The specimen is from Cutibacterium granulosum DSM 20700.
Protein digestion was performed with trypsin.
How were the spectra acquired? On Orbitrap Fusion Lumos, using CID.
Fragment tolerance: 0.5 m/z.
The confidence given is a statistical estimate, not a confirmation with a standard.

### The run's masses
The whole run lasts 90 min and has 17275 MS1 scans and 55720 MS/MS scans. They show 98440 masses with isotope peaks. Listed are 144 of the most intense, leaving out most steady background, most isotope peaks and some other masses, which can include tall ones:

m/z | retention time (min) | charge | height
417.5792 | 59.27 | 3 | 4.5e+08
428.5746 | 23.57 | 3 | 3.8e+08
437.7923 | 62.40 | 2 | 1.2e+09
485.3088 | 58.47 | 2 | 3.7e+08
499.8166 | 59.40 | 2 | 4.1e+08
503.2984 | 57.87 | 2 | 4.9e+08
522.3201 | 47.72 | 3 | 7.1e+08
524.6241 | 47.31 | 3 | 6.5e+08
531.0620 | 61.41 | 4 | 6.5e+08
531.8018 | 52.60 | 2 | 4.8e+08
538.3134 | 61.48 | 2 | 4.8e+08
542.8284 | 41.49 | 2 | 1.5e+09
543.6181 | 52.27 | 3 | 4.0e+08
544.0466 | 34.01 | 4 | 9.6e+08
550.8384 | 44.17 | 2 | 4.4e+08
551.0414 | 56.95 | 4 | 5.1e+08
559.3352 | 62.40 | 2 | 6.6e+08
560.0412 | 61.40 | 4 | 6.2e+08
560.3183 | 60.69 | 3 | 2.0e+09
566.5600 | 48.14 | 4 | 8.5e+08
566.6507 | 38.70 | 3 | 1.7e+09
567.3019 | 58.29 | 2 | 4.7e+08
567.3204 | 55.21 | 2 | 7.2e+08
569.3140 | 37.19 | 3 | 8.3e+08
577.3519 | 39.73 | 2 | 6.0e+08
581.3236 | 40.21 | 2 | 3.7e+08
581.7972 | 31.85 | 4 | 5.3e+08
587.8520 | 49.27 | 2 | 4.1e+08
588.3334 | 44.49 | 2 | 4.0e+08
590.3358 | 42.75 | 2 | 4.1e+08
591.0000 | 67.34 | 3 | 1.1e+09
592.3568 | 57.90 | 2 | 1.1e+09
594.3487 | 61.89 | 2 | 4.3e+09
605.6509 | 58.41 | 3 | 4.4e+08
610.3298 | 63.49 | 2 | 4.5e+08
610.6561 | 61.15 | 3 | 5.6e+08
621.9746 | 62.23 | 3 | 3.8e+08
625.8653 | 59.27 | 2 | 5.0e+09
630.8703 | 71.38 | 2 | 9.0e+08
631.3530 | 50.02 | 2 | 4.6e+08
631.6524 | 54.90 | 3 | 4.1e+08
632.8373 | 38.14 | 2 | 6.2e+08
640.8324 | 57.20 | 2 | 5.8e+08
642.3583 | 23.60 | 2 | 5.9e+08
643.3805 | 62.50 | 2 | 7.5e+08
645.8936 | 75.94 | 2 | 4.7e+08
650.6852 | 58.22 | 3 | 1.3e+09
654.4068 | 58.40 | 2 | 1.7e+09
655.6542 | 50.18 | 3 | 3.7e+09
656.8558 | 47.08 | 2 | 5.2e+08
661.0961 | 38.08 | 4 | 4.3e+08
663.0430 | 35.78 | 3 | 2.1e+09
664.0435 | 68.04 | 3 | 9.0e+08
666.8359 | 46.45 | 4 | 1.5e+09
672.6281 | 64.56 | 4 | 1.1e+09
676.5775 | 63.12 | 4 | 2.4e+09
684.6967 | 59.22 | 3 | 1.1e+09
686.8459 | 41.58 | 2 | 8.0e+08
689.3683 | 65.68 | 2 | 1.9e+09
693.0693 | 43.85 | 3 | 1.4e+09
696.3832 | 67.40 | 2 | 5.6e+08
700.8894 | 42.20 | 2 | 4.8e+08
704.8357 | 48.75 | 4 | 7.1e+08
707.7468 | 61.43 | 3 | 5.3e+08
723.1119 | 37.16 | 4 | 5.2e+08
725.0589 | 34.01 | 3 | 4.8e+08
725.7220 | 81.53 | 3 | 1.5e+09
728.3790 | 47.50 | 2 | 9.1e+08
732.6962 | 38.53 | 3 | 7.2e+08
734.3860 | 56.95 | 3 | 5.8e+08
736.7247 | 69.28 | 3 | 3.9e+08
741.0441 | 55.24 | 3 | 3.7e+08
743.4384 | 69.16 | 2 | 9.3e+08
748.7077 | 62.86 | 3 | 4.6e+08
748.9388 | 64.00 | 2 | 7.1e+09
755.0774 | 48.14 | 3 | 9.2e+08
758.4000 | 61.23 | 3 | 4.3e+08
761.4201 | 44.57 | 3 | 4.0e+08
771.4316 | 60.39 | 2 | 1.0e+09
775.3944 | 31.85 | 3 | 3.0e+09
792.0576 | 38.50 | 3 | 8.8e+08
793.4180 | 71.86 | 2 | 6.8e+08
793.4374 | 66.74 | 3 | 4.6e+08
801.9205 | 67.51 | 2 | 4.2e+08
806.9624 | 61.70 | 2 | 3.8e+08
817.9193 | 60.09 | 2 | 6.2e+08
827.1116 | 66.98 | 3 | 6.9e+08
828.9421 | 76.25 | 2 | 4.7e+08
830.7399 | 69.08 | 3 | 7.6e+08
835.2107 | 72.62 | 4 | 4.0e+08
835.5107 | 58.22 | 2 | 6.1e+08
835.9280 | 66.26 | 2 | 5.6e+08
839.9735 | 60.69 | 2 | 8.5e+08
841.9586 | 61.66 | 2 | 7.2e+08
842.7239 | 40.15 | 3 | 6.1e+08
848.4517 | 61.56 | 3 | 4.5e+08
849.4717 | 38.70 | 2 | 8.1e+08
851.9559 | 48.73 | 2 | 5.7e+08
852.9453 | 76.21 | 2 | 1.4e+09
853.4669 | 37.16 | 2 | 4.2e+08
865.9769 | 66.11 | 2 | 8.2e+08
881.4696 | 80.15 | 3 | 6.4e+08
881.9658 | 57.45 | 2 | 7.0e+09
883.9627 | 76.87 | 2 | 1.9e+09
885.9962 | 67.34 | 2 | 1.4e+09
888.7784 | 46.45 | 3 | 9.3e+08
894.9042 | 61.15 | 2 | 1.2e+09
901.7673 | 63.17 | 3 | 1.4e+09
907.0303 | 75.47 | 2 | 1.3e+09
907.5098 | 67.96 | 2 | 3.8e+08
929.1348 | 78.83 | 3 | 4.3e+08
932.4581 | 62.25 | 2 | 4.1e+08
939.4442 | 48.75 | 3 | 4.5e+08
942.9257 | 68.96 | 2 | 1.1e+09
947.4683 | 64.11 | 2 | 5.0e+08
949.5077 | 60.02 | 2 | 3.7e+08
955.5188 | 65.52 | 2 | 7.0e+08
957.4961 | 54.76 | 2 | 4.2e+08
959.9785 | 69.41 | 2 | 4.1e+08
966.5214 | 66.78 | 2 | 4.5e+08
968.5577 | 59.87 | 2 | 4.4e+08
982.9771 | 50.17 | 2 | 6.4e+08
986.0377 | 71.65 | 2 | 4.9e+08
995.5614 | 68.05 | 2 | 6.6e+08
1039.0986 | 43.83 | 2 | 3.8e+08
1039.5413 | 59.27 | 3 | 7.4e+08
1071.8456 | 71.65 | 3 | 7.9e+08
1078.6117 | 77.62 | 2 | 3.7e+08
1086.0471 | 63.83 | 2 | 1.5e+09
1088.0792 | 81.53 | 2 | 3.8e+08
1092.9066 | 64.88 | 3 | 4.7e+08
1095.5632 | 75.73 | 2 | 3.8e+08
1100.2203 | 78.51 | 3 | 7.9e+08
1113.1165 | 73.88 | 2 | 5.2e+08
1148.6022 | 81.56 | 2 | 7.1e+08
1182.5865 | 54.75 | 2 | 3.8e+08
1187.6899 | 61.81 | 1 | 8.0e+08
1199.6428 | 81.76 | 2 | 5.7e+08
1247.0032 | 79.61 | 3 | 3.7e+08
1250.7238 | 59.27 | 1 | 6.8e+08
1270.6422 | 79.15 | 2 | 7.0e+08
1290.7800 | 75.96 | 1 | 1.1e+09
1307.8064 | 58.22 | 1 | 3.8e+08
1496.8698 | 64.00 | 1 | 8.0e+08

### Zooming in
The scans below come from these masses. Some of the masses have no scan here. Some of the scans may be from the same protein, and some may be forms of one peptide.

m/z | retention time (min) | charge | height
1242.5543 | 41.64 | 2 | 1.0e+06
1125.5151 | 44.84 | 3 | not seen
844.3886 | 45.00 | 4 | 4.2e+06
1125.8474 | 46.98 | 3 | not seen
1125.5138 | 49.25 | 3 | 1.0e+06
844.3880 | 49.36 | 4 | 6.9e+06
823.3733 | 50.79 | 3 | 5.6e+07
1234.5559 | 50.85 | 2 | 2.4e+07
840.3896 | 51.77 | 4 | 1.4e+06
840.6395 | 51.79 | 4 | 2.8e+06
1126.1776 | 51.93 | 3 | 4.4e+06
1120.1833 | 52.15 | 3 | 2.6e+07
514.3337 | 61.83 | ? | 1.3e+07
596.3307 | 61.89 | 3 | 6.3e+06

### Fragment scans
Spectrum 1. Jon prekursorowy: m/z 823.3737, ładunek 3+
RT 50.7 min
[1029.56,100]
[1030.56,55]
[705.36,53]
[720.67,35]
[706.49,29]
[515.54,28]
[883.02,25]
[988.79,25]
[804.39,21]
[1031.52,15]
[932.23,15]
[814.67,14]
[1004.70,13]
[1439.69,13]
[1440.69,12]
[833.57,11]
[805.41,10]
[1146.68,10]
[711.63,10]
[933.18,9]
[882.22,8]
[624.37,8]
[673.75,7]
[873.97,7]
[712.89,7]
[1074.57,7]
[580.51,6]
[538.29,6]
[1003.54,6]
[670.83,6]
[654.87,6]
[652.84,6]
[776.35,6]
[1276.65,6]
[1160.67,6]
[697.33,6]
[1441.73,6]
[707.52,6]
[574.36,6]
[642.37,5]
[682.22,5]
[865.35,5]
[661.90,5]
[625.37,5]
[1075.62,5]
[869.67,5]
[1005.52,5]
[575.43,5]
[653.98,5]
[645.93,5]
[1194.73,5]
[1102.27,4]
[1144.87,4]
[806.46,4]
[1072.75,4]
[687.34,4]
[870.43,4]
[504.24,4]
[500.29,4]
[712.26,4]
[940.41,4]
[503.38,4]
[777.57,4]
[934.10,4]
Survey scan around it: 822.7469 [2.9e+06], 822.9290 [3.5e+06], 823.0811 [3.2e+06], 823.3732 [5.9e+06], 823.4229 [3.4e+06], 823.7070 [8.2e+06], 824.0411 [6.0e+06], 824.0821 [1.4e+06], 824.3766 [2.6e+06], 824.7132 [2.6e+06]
Best match: VHDSVYYC[Carbamidomethyl]VANMPGAVPHTSTY, 90%
Fragment assignments: 705.36 -> y6, 804.39 -> y7, 1029.56 -> y10, 515.54 -> y10^2, 1160.67 -> y11, 538.29 -> b5, 654.87 -> b11^2, 1439.69 -> b12, 720.67 -> b12^2, 882.22 -> b16^2, 687.34 -> y6-H2O, 711.63 -> b12-H2O^2, 706.49 -> y6+i, 805.41 -> y7+i, 1030.56 -> y10+i, 1440.69 -> b12+i

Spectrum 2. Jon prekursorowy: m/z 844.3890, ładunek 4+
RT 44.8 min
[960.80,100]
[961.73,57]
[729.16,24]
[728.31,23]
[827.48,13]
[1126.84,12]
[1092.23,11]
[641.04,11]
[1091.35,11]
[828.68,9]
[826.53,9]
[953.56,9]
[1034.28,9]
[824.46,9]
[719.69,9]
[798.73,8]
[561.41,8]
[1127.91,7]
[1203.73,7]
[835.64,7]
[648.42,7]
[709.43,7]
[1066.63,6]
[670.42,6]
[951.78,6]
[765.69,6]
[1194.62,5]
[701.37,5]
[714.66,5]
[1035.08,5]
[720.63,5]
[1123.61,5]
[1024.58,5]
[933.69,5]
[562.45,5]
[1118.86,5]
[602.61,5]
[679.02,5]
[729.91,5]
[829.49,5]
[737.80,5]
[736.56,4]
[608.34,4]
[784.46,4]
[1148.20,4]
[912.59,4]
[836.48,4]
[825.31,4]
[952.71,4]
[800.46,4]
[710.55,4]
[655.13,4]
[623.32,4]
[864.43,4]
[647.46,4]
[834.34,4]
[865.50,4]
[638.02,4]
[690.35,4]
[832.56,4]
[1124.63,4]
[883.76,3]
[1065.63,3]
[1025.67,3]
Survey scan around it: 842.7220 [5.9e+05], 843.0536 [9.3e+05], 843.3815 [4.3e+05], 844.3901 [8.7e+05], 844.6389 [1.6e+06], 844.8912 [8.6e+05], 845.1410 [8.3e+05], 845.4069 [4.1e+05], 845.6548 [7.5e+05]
Best match: VHDSVYYC[Carbamidomethyl]VANM[Oxidation]PGAVPHTSTYSLTNSTMR, 90%
Fragment assignments: 608.34 -> y5, 709.43 -> y6, 960.80 -> y18^2, 641.04 -> y18^3, 1034.28 -> y19^2, 1091.35 -> y20^2, 1126.84 -> y21^2, 701.37 -> b6, 864.43 -> b7, 1123.61 -> b9, 1194.62 -> b10, 728.31 -> b12^2, 710.55 -> y6+i, 1124.63 -> b9+i

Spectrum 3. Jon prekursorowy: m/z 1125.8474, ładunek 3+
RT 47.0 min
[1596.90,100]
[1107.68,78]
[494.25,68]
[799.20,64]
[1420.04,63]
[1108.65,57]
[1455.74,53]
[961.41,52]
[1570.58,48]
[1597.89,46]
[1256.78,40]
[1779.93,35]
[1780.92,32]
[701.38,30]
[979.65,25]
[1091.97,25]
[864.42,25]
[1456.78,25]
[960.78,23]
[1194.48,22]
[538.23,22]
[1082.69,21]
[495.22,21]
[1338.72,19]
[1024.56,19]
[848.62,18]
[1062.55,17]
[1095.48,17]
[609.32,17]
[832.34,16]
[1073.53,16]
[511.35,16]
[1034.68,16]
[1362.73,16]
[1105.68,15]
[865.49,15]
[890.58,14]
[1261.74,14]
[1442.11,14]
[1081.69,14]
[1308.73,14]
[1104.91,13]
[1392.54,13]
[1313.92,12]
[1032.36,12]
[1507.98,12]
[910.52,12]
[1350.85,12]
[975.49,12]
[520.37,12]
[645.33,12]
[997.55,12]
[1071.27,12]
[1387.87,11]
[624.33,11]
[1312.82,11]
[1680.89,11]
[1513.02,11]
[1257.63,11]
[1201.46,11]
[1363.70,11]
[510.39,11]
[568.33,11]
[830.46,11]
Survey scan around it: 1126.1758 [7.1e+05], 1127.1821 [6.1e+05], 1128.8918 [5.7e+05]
Against scan 2, the neutral mass is about 0.99 Da heavier. The peaks in common include that scan's b6, b7, b10 and y19^2.
Best match: VHDSVYYC[Carbamidomethyl]VANM[Oxidation]PGAVPHTSTYSLTN[Deamidated]STMR, 95%
Fragment assignments: 494.25 -> y4, 609.32 -> y5, 910.52 -> y8, 1073.53 -> y9, 1261.74 -> y11, 1362.73 -> y12, 1596.90 -> y14, 799.20 -> y14^2, 848.62 -> y15^2, 961.41 -> y18^2, 1034.68 -> y19^2, 1091.97 -> y20^2, 1256.78 -> y23^2, 1420.04 -> y25^2, 1513.02 -> y27^2, 1570.58 -> y28^2, 538.23 -> b5, 701.38 -> b6, 864.42 -> b7, 1024.56 -> b8, 1194.48 -> b10, 1308.73 -> b11, 1455.74 -> b12, 1680.89 -> b15, 1779.93 -> b16, 890.58 -> b16^2, 1442.11 -> b26^2, 1082.69 -> y20-H2O^2, 520.37 -> b5-H2O, 495.22 -> y4+i, 865.49 -> b7+i, 1363.70 -> y12+i, 1456.78 -> b12+i, 1597.89 -> y14+i, 1780.92 -> b16+i

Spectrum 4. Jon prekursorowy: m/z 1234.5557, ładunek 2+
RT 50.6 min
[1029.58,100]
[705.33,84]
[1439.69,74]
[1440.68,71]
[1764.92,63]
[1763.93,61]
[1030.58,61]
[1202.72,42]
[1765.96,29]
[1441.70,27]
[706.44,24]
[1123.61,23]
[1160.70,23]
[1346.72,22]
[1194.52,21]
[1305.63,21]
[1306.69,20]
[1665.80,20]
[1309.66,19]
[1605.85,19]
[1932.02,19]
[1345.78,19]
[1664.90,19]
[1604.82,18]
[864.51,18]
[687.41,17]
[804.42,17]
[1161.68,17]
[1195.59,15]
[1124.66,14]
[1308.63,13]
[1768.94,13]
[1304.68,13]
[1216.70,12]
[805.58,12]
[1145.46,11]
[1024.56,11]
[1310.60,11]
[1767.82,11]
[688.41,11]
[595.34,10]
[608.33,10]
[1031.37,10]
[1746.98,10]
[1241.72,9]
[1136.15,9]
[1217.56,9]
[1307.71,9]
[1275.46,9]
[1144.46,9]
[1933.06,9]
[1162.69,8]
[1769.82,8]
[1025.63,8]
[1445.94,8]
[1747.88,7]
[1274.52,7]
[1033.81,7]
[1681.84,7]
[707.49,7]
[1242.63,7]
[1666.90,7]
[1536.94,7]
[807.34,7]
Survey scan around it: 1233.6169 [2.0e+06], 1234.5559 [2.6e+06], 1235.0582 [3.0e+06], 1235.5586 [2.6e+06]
Same neutral mass as scan 1, in a different charge state and at about the same time. The peaks in common include that scan's b12, y6, y7, y10 and y11.
Best match: VHDSVYYC[Carbamidomethyl]VANMPGAVPHTSTY, 99%
Fragment assignments: 608.33 -> y5, 705.33 -> y6, 804.42 -> y7, 1029.58 -> y10, 1160.70 -> y11, 1274.52 -> y12, 1345.78 -> y13, 1604.82 -> y15, 1767.82 -> y16, 864.51 -> b7, 1024.56 -> b8, 1123.61 -> b9, 1194.52 -> b10, 1308.63 -> b11, 1439.69 -> b12, 1536.94 -> b13, 1664.90 -> b15, 1763.93 -> b16, 687.41 -> y6-H2O, 706.44 -> y6+i, 1025.63 -> b8+i, 1030.58 -> y10+i, 1124.66 -> b9+i, 1161.68 -> y11+i, 1195.59 -> b10+i, 1440.68 -> b12+i, 1605.85 -> y15+i, 1665.80 -> b15+i, 1764.92 -> b16+i, 1768.94 -> y16+i

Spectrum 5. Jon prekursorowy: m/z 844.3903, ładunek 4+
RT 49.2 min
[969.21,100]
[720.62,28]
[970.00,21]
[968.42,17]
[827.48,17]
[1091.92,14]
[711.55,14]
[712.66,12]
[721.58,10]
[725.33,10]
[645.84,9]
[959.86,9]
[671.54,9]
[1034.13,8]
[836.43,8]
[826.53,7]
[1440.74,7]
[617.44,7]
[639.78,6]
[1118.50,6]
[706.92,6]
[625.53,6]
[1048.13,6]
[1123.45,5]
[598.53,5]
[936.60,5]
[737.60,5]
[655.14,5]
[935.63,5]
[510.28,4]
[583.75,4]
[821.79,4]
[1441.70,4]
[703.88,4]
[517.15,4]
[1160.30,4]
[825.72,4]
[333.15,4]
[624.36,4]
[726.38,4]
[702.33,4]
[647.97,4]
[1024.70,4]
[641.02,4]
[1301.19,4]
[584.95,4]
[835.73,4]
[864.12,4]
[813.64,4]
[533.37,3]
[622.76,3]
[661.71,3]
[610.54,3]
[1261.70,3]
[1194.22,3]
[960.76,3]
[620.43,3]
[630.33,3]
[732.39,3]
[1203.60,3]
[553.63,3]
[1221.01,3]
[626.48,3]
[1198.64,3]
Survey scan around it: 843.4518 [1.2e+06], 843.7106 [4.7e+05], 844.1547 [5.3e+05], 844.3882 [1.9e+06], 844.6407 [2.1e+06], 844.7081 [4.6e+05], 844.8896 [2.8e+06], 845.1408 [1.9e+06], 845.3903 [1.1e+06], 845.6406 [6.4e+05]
Best match: VHDSVYYC[Carbamidomethyl]VANMPGAVPHTSTYSLTNSTM[Oxidation]R, 90%
Fragment assignments: 510.28 -> y4, 624.36 -> y5, 725.33 -> y6, 968.42 -> y18^2, 1034.13 -> y19^2, 1123.45 -> b9, 720.62 -> b12^2, 711.55 -> b12-H2O^2, 645.84 -> b11-H2O^2 or y18^3, 959.86 -> y18-H2O^2 or y18-NH3^2, 726.38 -> y6+i

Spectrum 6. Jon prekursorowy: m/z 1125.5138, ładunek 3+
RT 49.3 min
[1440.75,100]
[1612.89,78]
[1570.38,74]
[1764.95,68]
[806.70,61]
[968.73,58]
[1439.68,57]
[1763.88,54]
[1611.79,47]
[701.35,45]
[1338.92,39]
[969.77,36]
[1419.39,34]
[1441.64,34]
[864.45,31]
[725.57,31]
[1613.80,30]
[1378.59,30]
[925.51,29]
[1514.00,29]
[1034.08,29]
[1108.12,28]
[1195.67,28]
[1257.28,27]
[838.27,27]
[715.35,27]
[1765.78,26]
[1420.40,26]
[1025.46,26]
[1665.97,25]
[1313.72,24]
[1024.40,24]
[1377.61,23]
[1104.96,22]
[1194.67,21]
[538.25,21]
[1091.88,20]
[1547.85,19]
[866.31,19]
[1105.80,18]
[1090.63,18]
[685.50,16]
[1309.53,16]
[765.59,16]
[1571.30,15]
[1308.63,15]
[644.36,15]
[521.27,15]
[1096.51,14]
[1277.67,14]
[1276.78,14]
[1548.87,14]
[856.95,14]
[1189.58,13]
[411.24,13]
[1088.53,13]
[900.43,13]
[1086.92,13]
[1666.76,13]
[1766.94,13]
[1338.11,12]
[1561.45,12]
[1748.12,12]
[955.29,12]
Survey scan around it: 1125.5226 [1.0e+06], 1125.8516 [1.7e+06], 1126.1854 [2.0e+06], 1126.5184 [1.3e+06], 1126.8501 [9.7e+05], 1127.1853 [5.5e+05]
The same neutral mass as scan 2, in a different charge state, but 4 min later. A modification may sit on another residue here, which would move the fragments between the two sites. Recurring here: scan 2's b6, b7, b10 and y19^2.
Best match: VHDSVYYC[Carbamidomethyl]VANMPGAVPHTSTYSLTNSTM[Oxidation]R, 99%
Fragment assignments: 725.57 -> y6, 925.51 -> y8, 1088.53 -> y9, 1189.58 -> y10, 1276.78 -> y11, 1377.61 -> y12, 1611.79 -> y14, 806.70 -> y14^2, 968.73 -> y18^2, 1034.08 -> y19^2, 1419.39 -> y25^2, 538.25 -> b5, 701.35 -> b6, 864.45 -> b7, 1024.40 -> b8, 1194.67 -> b10, 1308.63 -> b11, 1439.68 -> b12, 1763.88 -> b16, 411.24 -> a4, 1277.67 -> y11+i

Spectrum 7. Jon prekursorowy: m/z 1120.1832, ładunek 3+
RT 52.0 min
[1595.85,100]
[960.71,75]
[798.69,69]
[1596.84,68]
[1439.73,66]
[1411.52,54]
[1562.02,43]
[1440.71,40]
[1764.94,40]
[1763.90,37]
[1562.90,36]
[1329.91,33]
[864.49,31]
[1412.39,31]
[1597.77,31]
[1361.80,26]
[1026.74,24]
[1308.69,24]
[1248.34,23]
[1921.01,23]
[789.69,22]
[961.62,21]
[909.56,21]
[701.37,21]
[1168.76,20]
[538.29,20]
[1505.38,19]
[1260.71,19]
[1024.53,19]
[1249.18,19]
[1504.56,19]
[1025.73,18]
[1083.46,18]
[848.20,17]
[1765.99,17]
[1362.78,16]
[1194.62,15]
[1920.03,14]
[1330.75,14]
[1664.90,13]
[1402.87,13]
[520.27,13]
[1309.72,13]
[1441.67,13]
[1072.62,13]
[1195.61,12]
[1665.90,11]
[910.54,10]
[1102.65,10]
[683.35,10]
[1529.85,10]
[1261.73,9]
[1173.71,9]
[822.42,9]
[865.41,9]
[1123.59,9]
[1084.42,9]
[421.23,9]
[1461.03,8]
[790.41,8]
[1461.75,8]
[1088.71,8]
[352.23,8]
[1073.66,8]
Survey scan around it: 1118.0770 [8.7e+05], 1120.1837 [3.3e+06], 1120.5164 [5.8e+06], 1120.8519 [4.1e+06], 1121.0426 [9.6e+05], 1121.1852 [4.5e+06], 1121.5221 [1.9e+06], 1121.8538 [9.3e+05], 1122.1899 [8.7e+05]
Against scan 6, the neutral mass is about 15.99 Da lighter. The peaks in common include that scan's b5, b6, b7, b8, b10, b11, b12 and b16. Shifted by that mass: that scan's y8 to 909.56, y9 to 1072.62, y10 to 1173.71, y11 to 1260.71, y12 to 1361.80.
Best match: VHDSVYYC[Carbamidomethyl]VANMPGAVPHTSTYSLTNSTMR, 99%
Fragment assignments: 822.42 -> y7, 909.56 -> y8, 1072.62 -> y9, 1173.71 -> y10, 1260.71 -> y11, 1361.80 -> y12, 1595.85 -> y14, 798.69 -> y14^2, 848.20 -> y15^2, 1920.03 -> y18, 960.71 -> y18^2, 1083.46 -> y20^2, 1248.34 -> y23^2, 1329.91 -> y24^2, 1411.52 -> y25^2, 1461.03 -> y26^2, 1504.56 -> y27^2, 1562.02 -> y28^2, 352.23 -> b3, 538.29 -> b5, 701.37 -> b6, 864.49 -> b7, 1024.53 -> b8, 1123.59 -> b9, 1194.62 -> b10, 1308.69 -> b11, 1439.73 -> b12, 1664.90 -> b15, 1763.90 -> b16, 421.23 -> b4-H2O, 520.27 -> b5-H2O, 683.35 -> b6-H2O, 865.41 -> b7+i, 910.54 -> y8+i, 1073.66 -> y9+i, 1195.61 -> b10+i, 1261.73 -> y11+i, 1309.72 -> b11+i, 1362.78 -> y12+i, 1440.71 -> b12+i, 1596.84 -> y14+i, 1665.90 -> b15+i, 1764.94 -> b16+i

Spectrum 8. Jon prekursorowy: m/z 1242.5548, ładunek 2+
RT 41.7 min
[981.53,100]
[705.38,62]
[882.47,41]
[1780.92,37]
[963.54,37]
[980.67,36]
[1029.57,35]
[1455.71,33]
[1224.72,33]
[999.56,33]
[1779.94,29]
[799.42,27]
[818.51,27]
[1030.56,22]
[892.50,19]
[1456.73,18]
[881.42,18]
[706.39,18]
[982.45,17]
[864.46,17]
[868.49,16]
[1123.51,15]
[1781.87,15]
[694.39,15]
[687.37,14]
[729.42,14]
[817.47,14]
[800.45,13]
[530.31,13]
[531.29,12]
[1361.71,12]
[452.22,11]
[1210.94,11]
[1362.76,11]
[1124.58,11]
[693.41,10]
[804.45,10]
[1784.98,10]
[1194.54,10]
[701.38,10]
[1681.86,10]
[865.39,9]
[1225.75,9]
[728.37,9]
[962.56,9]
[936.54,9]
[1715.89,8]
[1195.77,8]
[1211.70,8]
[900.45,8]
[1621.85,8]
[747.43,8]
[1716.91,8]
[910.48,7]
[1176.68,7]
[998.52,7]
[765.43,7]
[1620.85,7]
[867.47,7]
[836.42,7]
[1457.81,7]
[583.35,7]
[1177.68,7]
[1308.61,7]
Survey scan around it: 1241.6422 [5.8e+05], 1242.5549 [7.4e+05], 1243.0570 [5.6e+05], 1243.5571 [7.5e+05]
Compared with scan 1, this peptide measures about 16.00 Da heavier. Recurring here: scan 1's y6, y7 and y10. Moved by the same mass, divided by the ion's charge: that scan's b12 to 1455.71, b12^2 to 728.37.
Best match: VHDSVYYC[Carbamidomethyl]VANM[Oxidation]PGAVPHTSTY, 90%
Fragment assignments: 705.38 -> y6, 804.45 -> y7, 1029.57 -> y10, 1361.71 -> y13, 1620.85 -> y15, 892.50 -> y16^2, 701.38 -> b6, 864.46 -> b7, 1123.51 -> b9, 1194.54 -> b10, 1308.61 -> b11, 1455.71 -> b12, 728.37 -> b12^2, 1779.94 -> b16, 687.37 -> y6-H2O, 998.52 -> b18-H2O^2, 836.42 -> a7, 706.39 -> y6+i, 865.39 -> b7+i, 1030.56 -> y10+i, 1362.76 -> y13+i, 1456.73 -> b12+i, 1621.85 -> y15+i, 1780.92 -> b16+i

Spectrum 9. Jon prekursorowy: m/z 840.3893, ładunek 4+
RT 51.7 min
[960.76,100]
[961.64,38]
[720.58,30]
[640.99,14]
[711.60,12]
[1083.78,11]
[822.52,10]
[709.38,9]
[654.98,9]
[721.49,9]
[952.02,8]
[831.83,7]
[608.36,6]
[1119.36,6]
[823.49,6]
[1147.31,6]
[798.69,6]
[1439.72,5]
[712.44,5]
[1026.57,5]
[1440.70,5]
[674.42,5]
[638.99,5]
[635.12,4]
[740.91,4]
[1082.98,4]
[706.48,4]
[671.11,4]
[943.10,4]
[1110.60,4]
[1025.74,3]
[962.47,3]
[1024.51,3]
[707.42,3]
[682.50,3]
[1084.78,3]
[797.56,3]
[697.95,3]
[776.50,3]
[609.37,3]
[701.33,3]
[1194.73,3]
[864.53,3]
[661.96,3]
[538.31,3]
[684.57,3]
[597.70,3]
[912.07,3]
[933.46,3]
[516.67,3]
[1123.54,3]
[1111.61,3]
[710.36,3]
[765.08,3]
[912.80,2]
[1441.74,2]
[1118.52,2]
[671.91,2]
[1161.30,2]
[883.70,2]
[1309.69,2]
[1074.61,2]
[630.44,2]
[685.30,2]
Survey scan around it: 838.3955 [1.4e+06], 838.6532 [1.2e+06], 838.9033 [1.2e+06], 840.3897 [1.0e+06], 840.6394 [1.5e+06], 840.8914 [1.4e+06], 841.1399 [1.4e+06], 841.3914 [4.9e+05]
Same neutral mass as scan 7, in a different charge state and at about the same time. The peaks in common include scan 7's b6, b7, b8, b9, b10, b12, y7 and y18^2.
Best match: VHDSVYYC[Carbamidomethyl]VANMPGAVPHTSTYSLTNSTMR, 99%
Fragment assignments: 608.36 -> y5, 709.38 -> y6, 822.52 -> y7, 883.70 -> y16^2, 960.76 -> y18^2, 640.99 -> y18^3, 538.31 -> b5, 701.33 -> b6, 864.53 -> b7, 1024.51 -> b8, 1123.54 -> b9, 1194.73 -> b10, 654.98 -> b11^2, 1439.72 -> b12, 720.58 -> b12^2, 711.60 -> b12-H2O^2, 609.37 -> y5+i, 710.36 -> y6+i, 823.49 -> y7+i, 1440.70 -> b12+i

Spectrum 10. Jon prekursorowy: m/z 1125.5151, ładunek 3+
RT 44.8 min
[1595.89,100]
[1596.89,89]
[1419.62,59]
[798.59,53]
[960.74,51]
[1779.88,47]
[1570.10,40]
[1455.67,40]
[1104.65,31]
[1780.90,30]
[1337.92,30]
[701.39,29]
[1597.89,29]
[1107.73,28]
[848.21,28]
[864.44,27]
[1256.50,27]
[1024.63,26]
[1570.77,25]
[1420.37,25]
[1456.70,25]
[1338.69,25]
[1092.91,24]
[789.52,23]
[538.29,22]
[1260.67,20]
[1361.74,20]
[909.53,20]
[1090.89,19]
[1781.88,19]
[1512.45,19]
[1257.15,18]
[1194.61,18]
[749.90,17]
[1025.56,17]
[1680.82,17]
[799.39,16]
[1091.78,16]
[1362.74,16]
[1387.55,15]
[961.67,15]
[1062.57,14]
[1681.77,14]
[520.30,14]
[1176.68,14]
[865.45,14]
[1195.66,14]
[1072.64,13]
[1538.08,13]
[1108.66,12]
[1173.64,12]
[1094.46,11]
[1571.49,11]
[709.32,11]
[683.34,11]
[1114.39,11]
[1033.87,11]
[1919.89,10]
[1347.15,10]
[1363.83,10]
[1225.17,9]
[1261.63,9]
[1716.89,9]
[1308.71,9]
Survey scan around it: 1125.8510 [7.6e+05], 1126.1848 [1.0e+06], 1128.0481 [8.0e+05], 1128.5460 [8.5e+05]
Same neutral mass as scan 2, in a different charge state and at about the same time. The peaks in common include scan 2's b6, b7, b10, y6 and y18^2.
Best match: VHDSVYYC[Carbamidomethyl]VANM[Oxidation]PGAVPHTSTYSLTNSTMR, 99%
Fragment assignments: 709.32 -> y6, 909.53 -> y8, 1072.64 -> y9, 1173.64 -> y10, 1260.67 -> y11, 1361.74 -> y12, 749.90 -> y13^2, 1595.89 -> y14, 798.59 -> y14^2, 848.21 -> y15^2, 1919.89 -> y18, 960.74 -> y18^2, 1256.50 -> y23^2, 1337.92 -> y24^2, 1419.62 -> y25^2, 1512.45 -> y27^2, 1570.10 -> y28^2, 538.29 -> b5, 701.39 -> b6, 864.44 -> b7, 1194.61 -> b10, 1308.71 -> b11, 1455.67 -> b12, 1680.82 -> b15, 1779.88 -> b16, 520.30 -> b5-H2O, 683.34 -> b6-H2O, 865.45 -> b7+i, 1195.66 -> b10+i, 1261.63 -> y11+i, 1362.74 -> y12+i, 1456.70 -> b12+i, 1596.89 -> y14+i, 1681.77 -> b15+i, 1780.90 -> b16+i

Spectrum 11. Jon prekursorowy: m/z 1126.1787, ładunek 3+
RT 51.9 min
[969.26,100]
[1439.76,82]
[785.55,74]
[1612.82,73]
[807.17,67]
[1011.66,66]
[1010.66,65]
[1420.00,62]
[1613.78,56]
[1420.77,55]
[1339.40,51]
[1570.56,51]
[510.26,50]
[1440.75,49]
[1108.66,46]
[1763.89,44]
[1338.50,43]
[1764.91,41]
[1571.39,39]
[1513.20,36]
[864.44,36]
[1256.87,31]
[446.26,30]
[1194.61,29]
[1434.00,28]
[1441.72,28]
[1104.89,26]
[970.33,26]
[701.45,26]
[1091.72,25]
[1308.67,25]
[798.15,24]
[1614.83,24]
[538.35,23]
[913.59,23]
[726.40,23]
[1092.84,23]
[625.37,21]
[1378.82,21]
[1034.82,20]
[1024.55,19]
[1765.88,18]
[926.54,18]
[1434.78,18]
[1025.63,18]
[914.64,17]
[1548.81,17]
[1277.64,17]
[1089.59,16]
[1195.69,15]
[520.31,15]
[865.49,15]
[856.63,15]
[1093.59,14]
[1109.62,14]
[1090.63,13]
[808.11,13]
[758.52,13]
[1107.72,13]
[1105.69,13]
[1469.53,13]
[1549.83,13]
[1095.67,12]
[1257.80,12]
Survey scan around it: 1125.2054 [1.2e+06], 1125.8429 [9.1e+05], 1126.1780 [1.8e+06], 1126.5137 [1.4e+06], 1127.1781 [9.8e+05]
Best match: VHDSVYYC[Carbamidomethyl]VANMPGAVPHTSTYSLTN[Deamidated]STM[Oxidation]R via the M+1 peak, 55%; alternatively VHDSVYYC[Carbamidomethyl]VAN[Deamidated]MPGAVPHTSTYSLTN[Deamidated]STM[Oxidation]R, 15%; alternatively another sequence or form, 30%
The 1 Da shift has two readings: isotope or deamidation.
Fragment assignments for the first candidate: 510.26 -> y4, 625.37 -> y5, 726.40 -> y6, 926.54 -> y8, 1089.59 -> y9, 1277.64 -> y11, 1378.82 -> y12, 758.52 -> y13^2, 1612.82 -> y14, 807.17 -> y14^2, 856.63 -> y15^2, 969.26 -> y18^2, 1034.82 -> y19^2, 1091.72 -> y20^2, 1256.87 -> y23^2, 1338.50 -> y24^2, 1420.00 -> y25^2, 1469.53 -> y26^2, 1570.56 -> y28^2, 538.35 -> b5, 701.45 -> b6, 864.44 -> b7, 1024.55 -> b8, 1194.61 -> b10, 1308.67 -> b11, 1439.76 -> b12, 1763.89 -> b16, 1093.59 -> b20^2, 1434.00 -> b26^2, 520.31 -> b5-H2O, 865.49 -> b7+i, 1090.63 -> y9+i, 1195.69 -> b10+i, 1440.75 -> b12+i, 1613.78 -> y14+i, 1764.91 -> b16+i

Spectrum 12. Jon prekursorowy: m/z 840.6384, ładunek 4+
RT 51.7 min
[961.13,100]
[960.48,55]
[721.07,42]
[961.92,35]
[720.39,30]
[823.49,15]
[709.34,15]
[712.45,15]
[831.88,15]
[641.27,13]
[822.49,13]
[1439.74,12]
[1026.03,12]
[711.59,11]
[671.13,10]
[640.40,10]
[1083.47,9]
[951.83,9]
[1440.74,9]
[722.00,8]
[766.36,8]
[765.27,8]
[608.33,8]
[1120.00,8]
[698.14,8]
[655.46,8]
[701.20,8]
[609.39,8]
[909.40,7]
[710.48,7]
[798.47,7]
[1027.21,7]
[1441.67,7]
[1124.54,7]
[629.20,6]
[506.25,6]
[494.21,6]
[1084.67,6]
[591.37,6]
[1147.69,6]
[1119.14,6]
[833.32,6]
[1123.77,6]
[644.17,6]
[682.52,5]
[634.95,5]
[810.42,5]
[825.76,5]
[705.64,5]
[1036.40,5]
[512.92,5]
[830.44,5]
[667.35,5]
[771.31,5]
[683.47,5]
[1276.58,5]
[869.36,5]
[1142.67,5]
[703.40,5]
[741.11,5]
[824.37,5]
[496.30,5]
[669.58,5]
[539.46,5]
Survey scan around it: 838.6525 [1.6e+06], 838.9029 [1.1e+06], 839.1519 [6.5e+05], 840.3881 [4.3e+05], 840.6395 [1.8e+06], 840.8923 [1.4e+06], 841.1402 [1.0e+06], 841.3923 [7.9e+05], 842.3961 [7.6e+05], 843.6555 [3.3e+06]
Best match: VHDSVYYC[Carbamidomethyl]VAN[Deamidated]MPGAVPHTSTYSLTNSTMR, 45%; alternatively VHDSVYYC[Carbamidomethyl]VANMPGAVPHTSTYSLTNSTMR via the M+1 peak, 35%; alternatively another sequence or form, 20%
The 1 Da shift has two readings: isotope or deamidation.
Fragment assignments for the first candidate: 494.21 -> y4, 608.33 -> y5, 709.34 -> y6, 822.49 -> y7, 909.40 -> y8, 960.48 -> y18^2, 1026.03 -> y19^2, 1083.47 -> y20^2, 1119.14 -> y21^2, 512.92 -> b8^2, 655.46 -> b11^2, 721.07 -> b12^2, 591.37 -> y5-NH3, 951.83 -> y18-H2O^2 or y18-NH3^2, 710.48 -> y6+i

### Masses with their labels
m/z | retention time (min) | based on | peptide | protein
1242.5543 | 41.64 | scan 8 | VHDSVYYC[Carbamidomethyl]VANM[Oxidation]PGAVPHTSTY | Alanine dehydrogenase (U1F0M3)
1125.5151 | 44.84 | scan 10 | VHDSVYYC[Carbamidomethyl]VANM[Oxidation]PGAVPHTSTYSLTNSTMR | Alanine dehydrogenase (U1F0M3)
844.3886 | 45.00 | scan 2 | VHDSVYYC[Carbamidomethyl]VANM[Oxidation]PGAVPHTSTYSLTNSTMR | Alanine dehydrogenase (U1F0M3)
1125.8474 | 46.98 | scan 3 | VHDSVYYC[Carbamidomethyl]VANM[Oxidation]PGAVPHTSTYSLTN[Deamidated]STMR | Alanine dehydrogenase (U1F0M3)
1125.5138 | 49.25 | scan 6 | VHDSVYYC[Carbamidomethyl]VANMPGAVPHTSTYSLTNSTM[Oxidation]R | Alanine dehydrogenase (U1F0M3)
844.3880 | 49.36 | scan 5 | VHDSVYYC[Carbamidomethyl]VANMPGAVPHTSTYSLTNSTM[Oxidation]R | Alanine dehydrogenase (U1F0M3)
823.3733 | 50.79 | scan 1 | VHDSVYYC[Carbamidomethyl]VANMPGAVPHTSTY | Alanine dehydrogenase (U1F0M3)
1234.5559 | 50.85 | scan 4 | VHDSVYYC[Carbamidomethyl]VANMPGAVPHTSTY | Alanine dehydrogenase (U1F0M3)
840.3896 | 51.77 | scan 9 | VHDSVYYC[Carbamidomethyl]VANMPGAVPHTSTYSLTNSTMR | Alanine dehydrogenase (U1F0M3)
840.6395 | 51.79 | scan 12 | VHDSVYYC[Carbamidomethyl]VAN[Deamidated]MPGAVPHTSTYSLTNSTMR (uncertain) | Alanine dehydrogenase (U1F0M3)
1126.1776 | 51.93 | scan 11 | VHDSVYYC[Carbamidomethyl]VANMPGAVPHTSTYSLTN[Deamidated]STM[Oxidation]R via the M+1 peak (uncertain) | Alanine dehydrogenase (U1F0M3), if the peptide is right
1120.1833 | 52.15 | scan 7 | VHDSVYYC[Carbamidomethyl]VANMPGAVPHTSTYSLTNSTMR | Alanine dehydrogenase (U1F0M3)
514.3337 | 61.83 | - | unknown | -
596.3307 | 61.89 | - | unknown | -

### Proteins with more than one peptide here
- Scans 1, 2, 3, 4, 5, 6, 7, 8, 9, 10 and 12: 2 peptides of Alanine dehydrogenase (H641_02918, U1F0M3). These scans cover residues 290-319 of its 371 residues. Scan 11 may belong here too.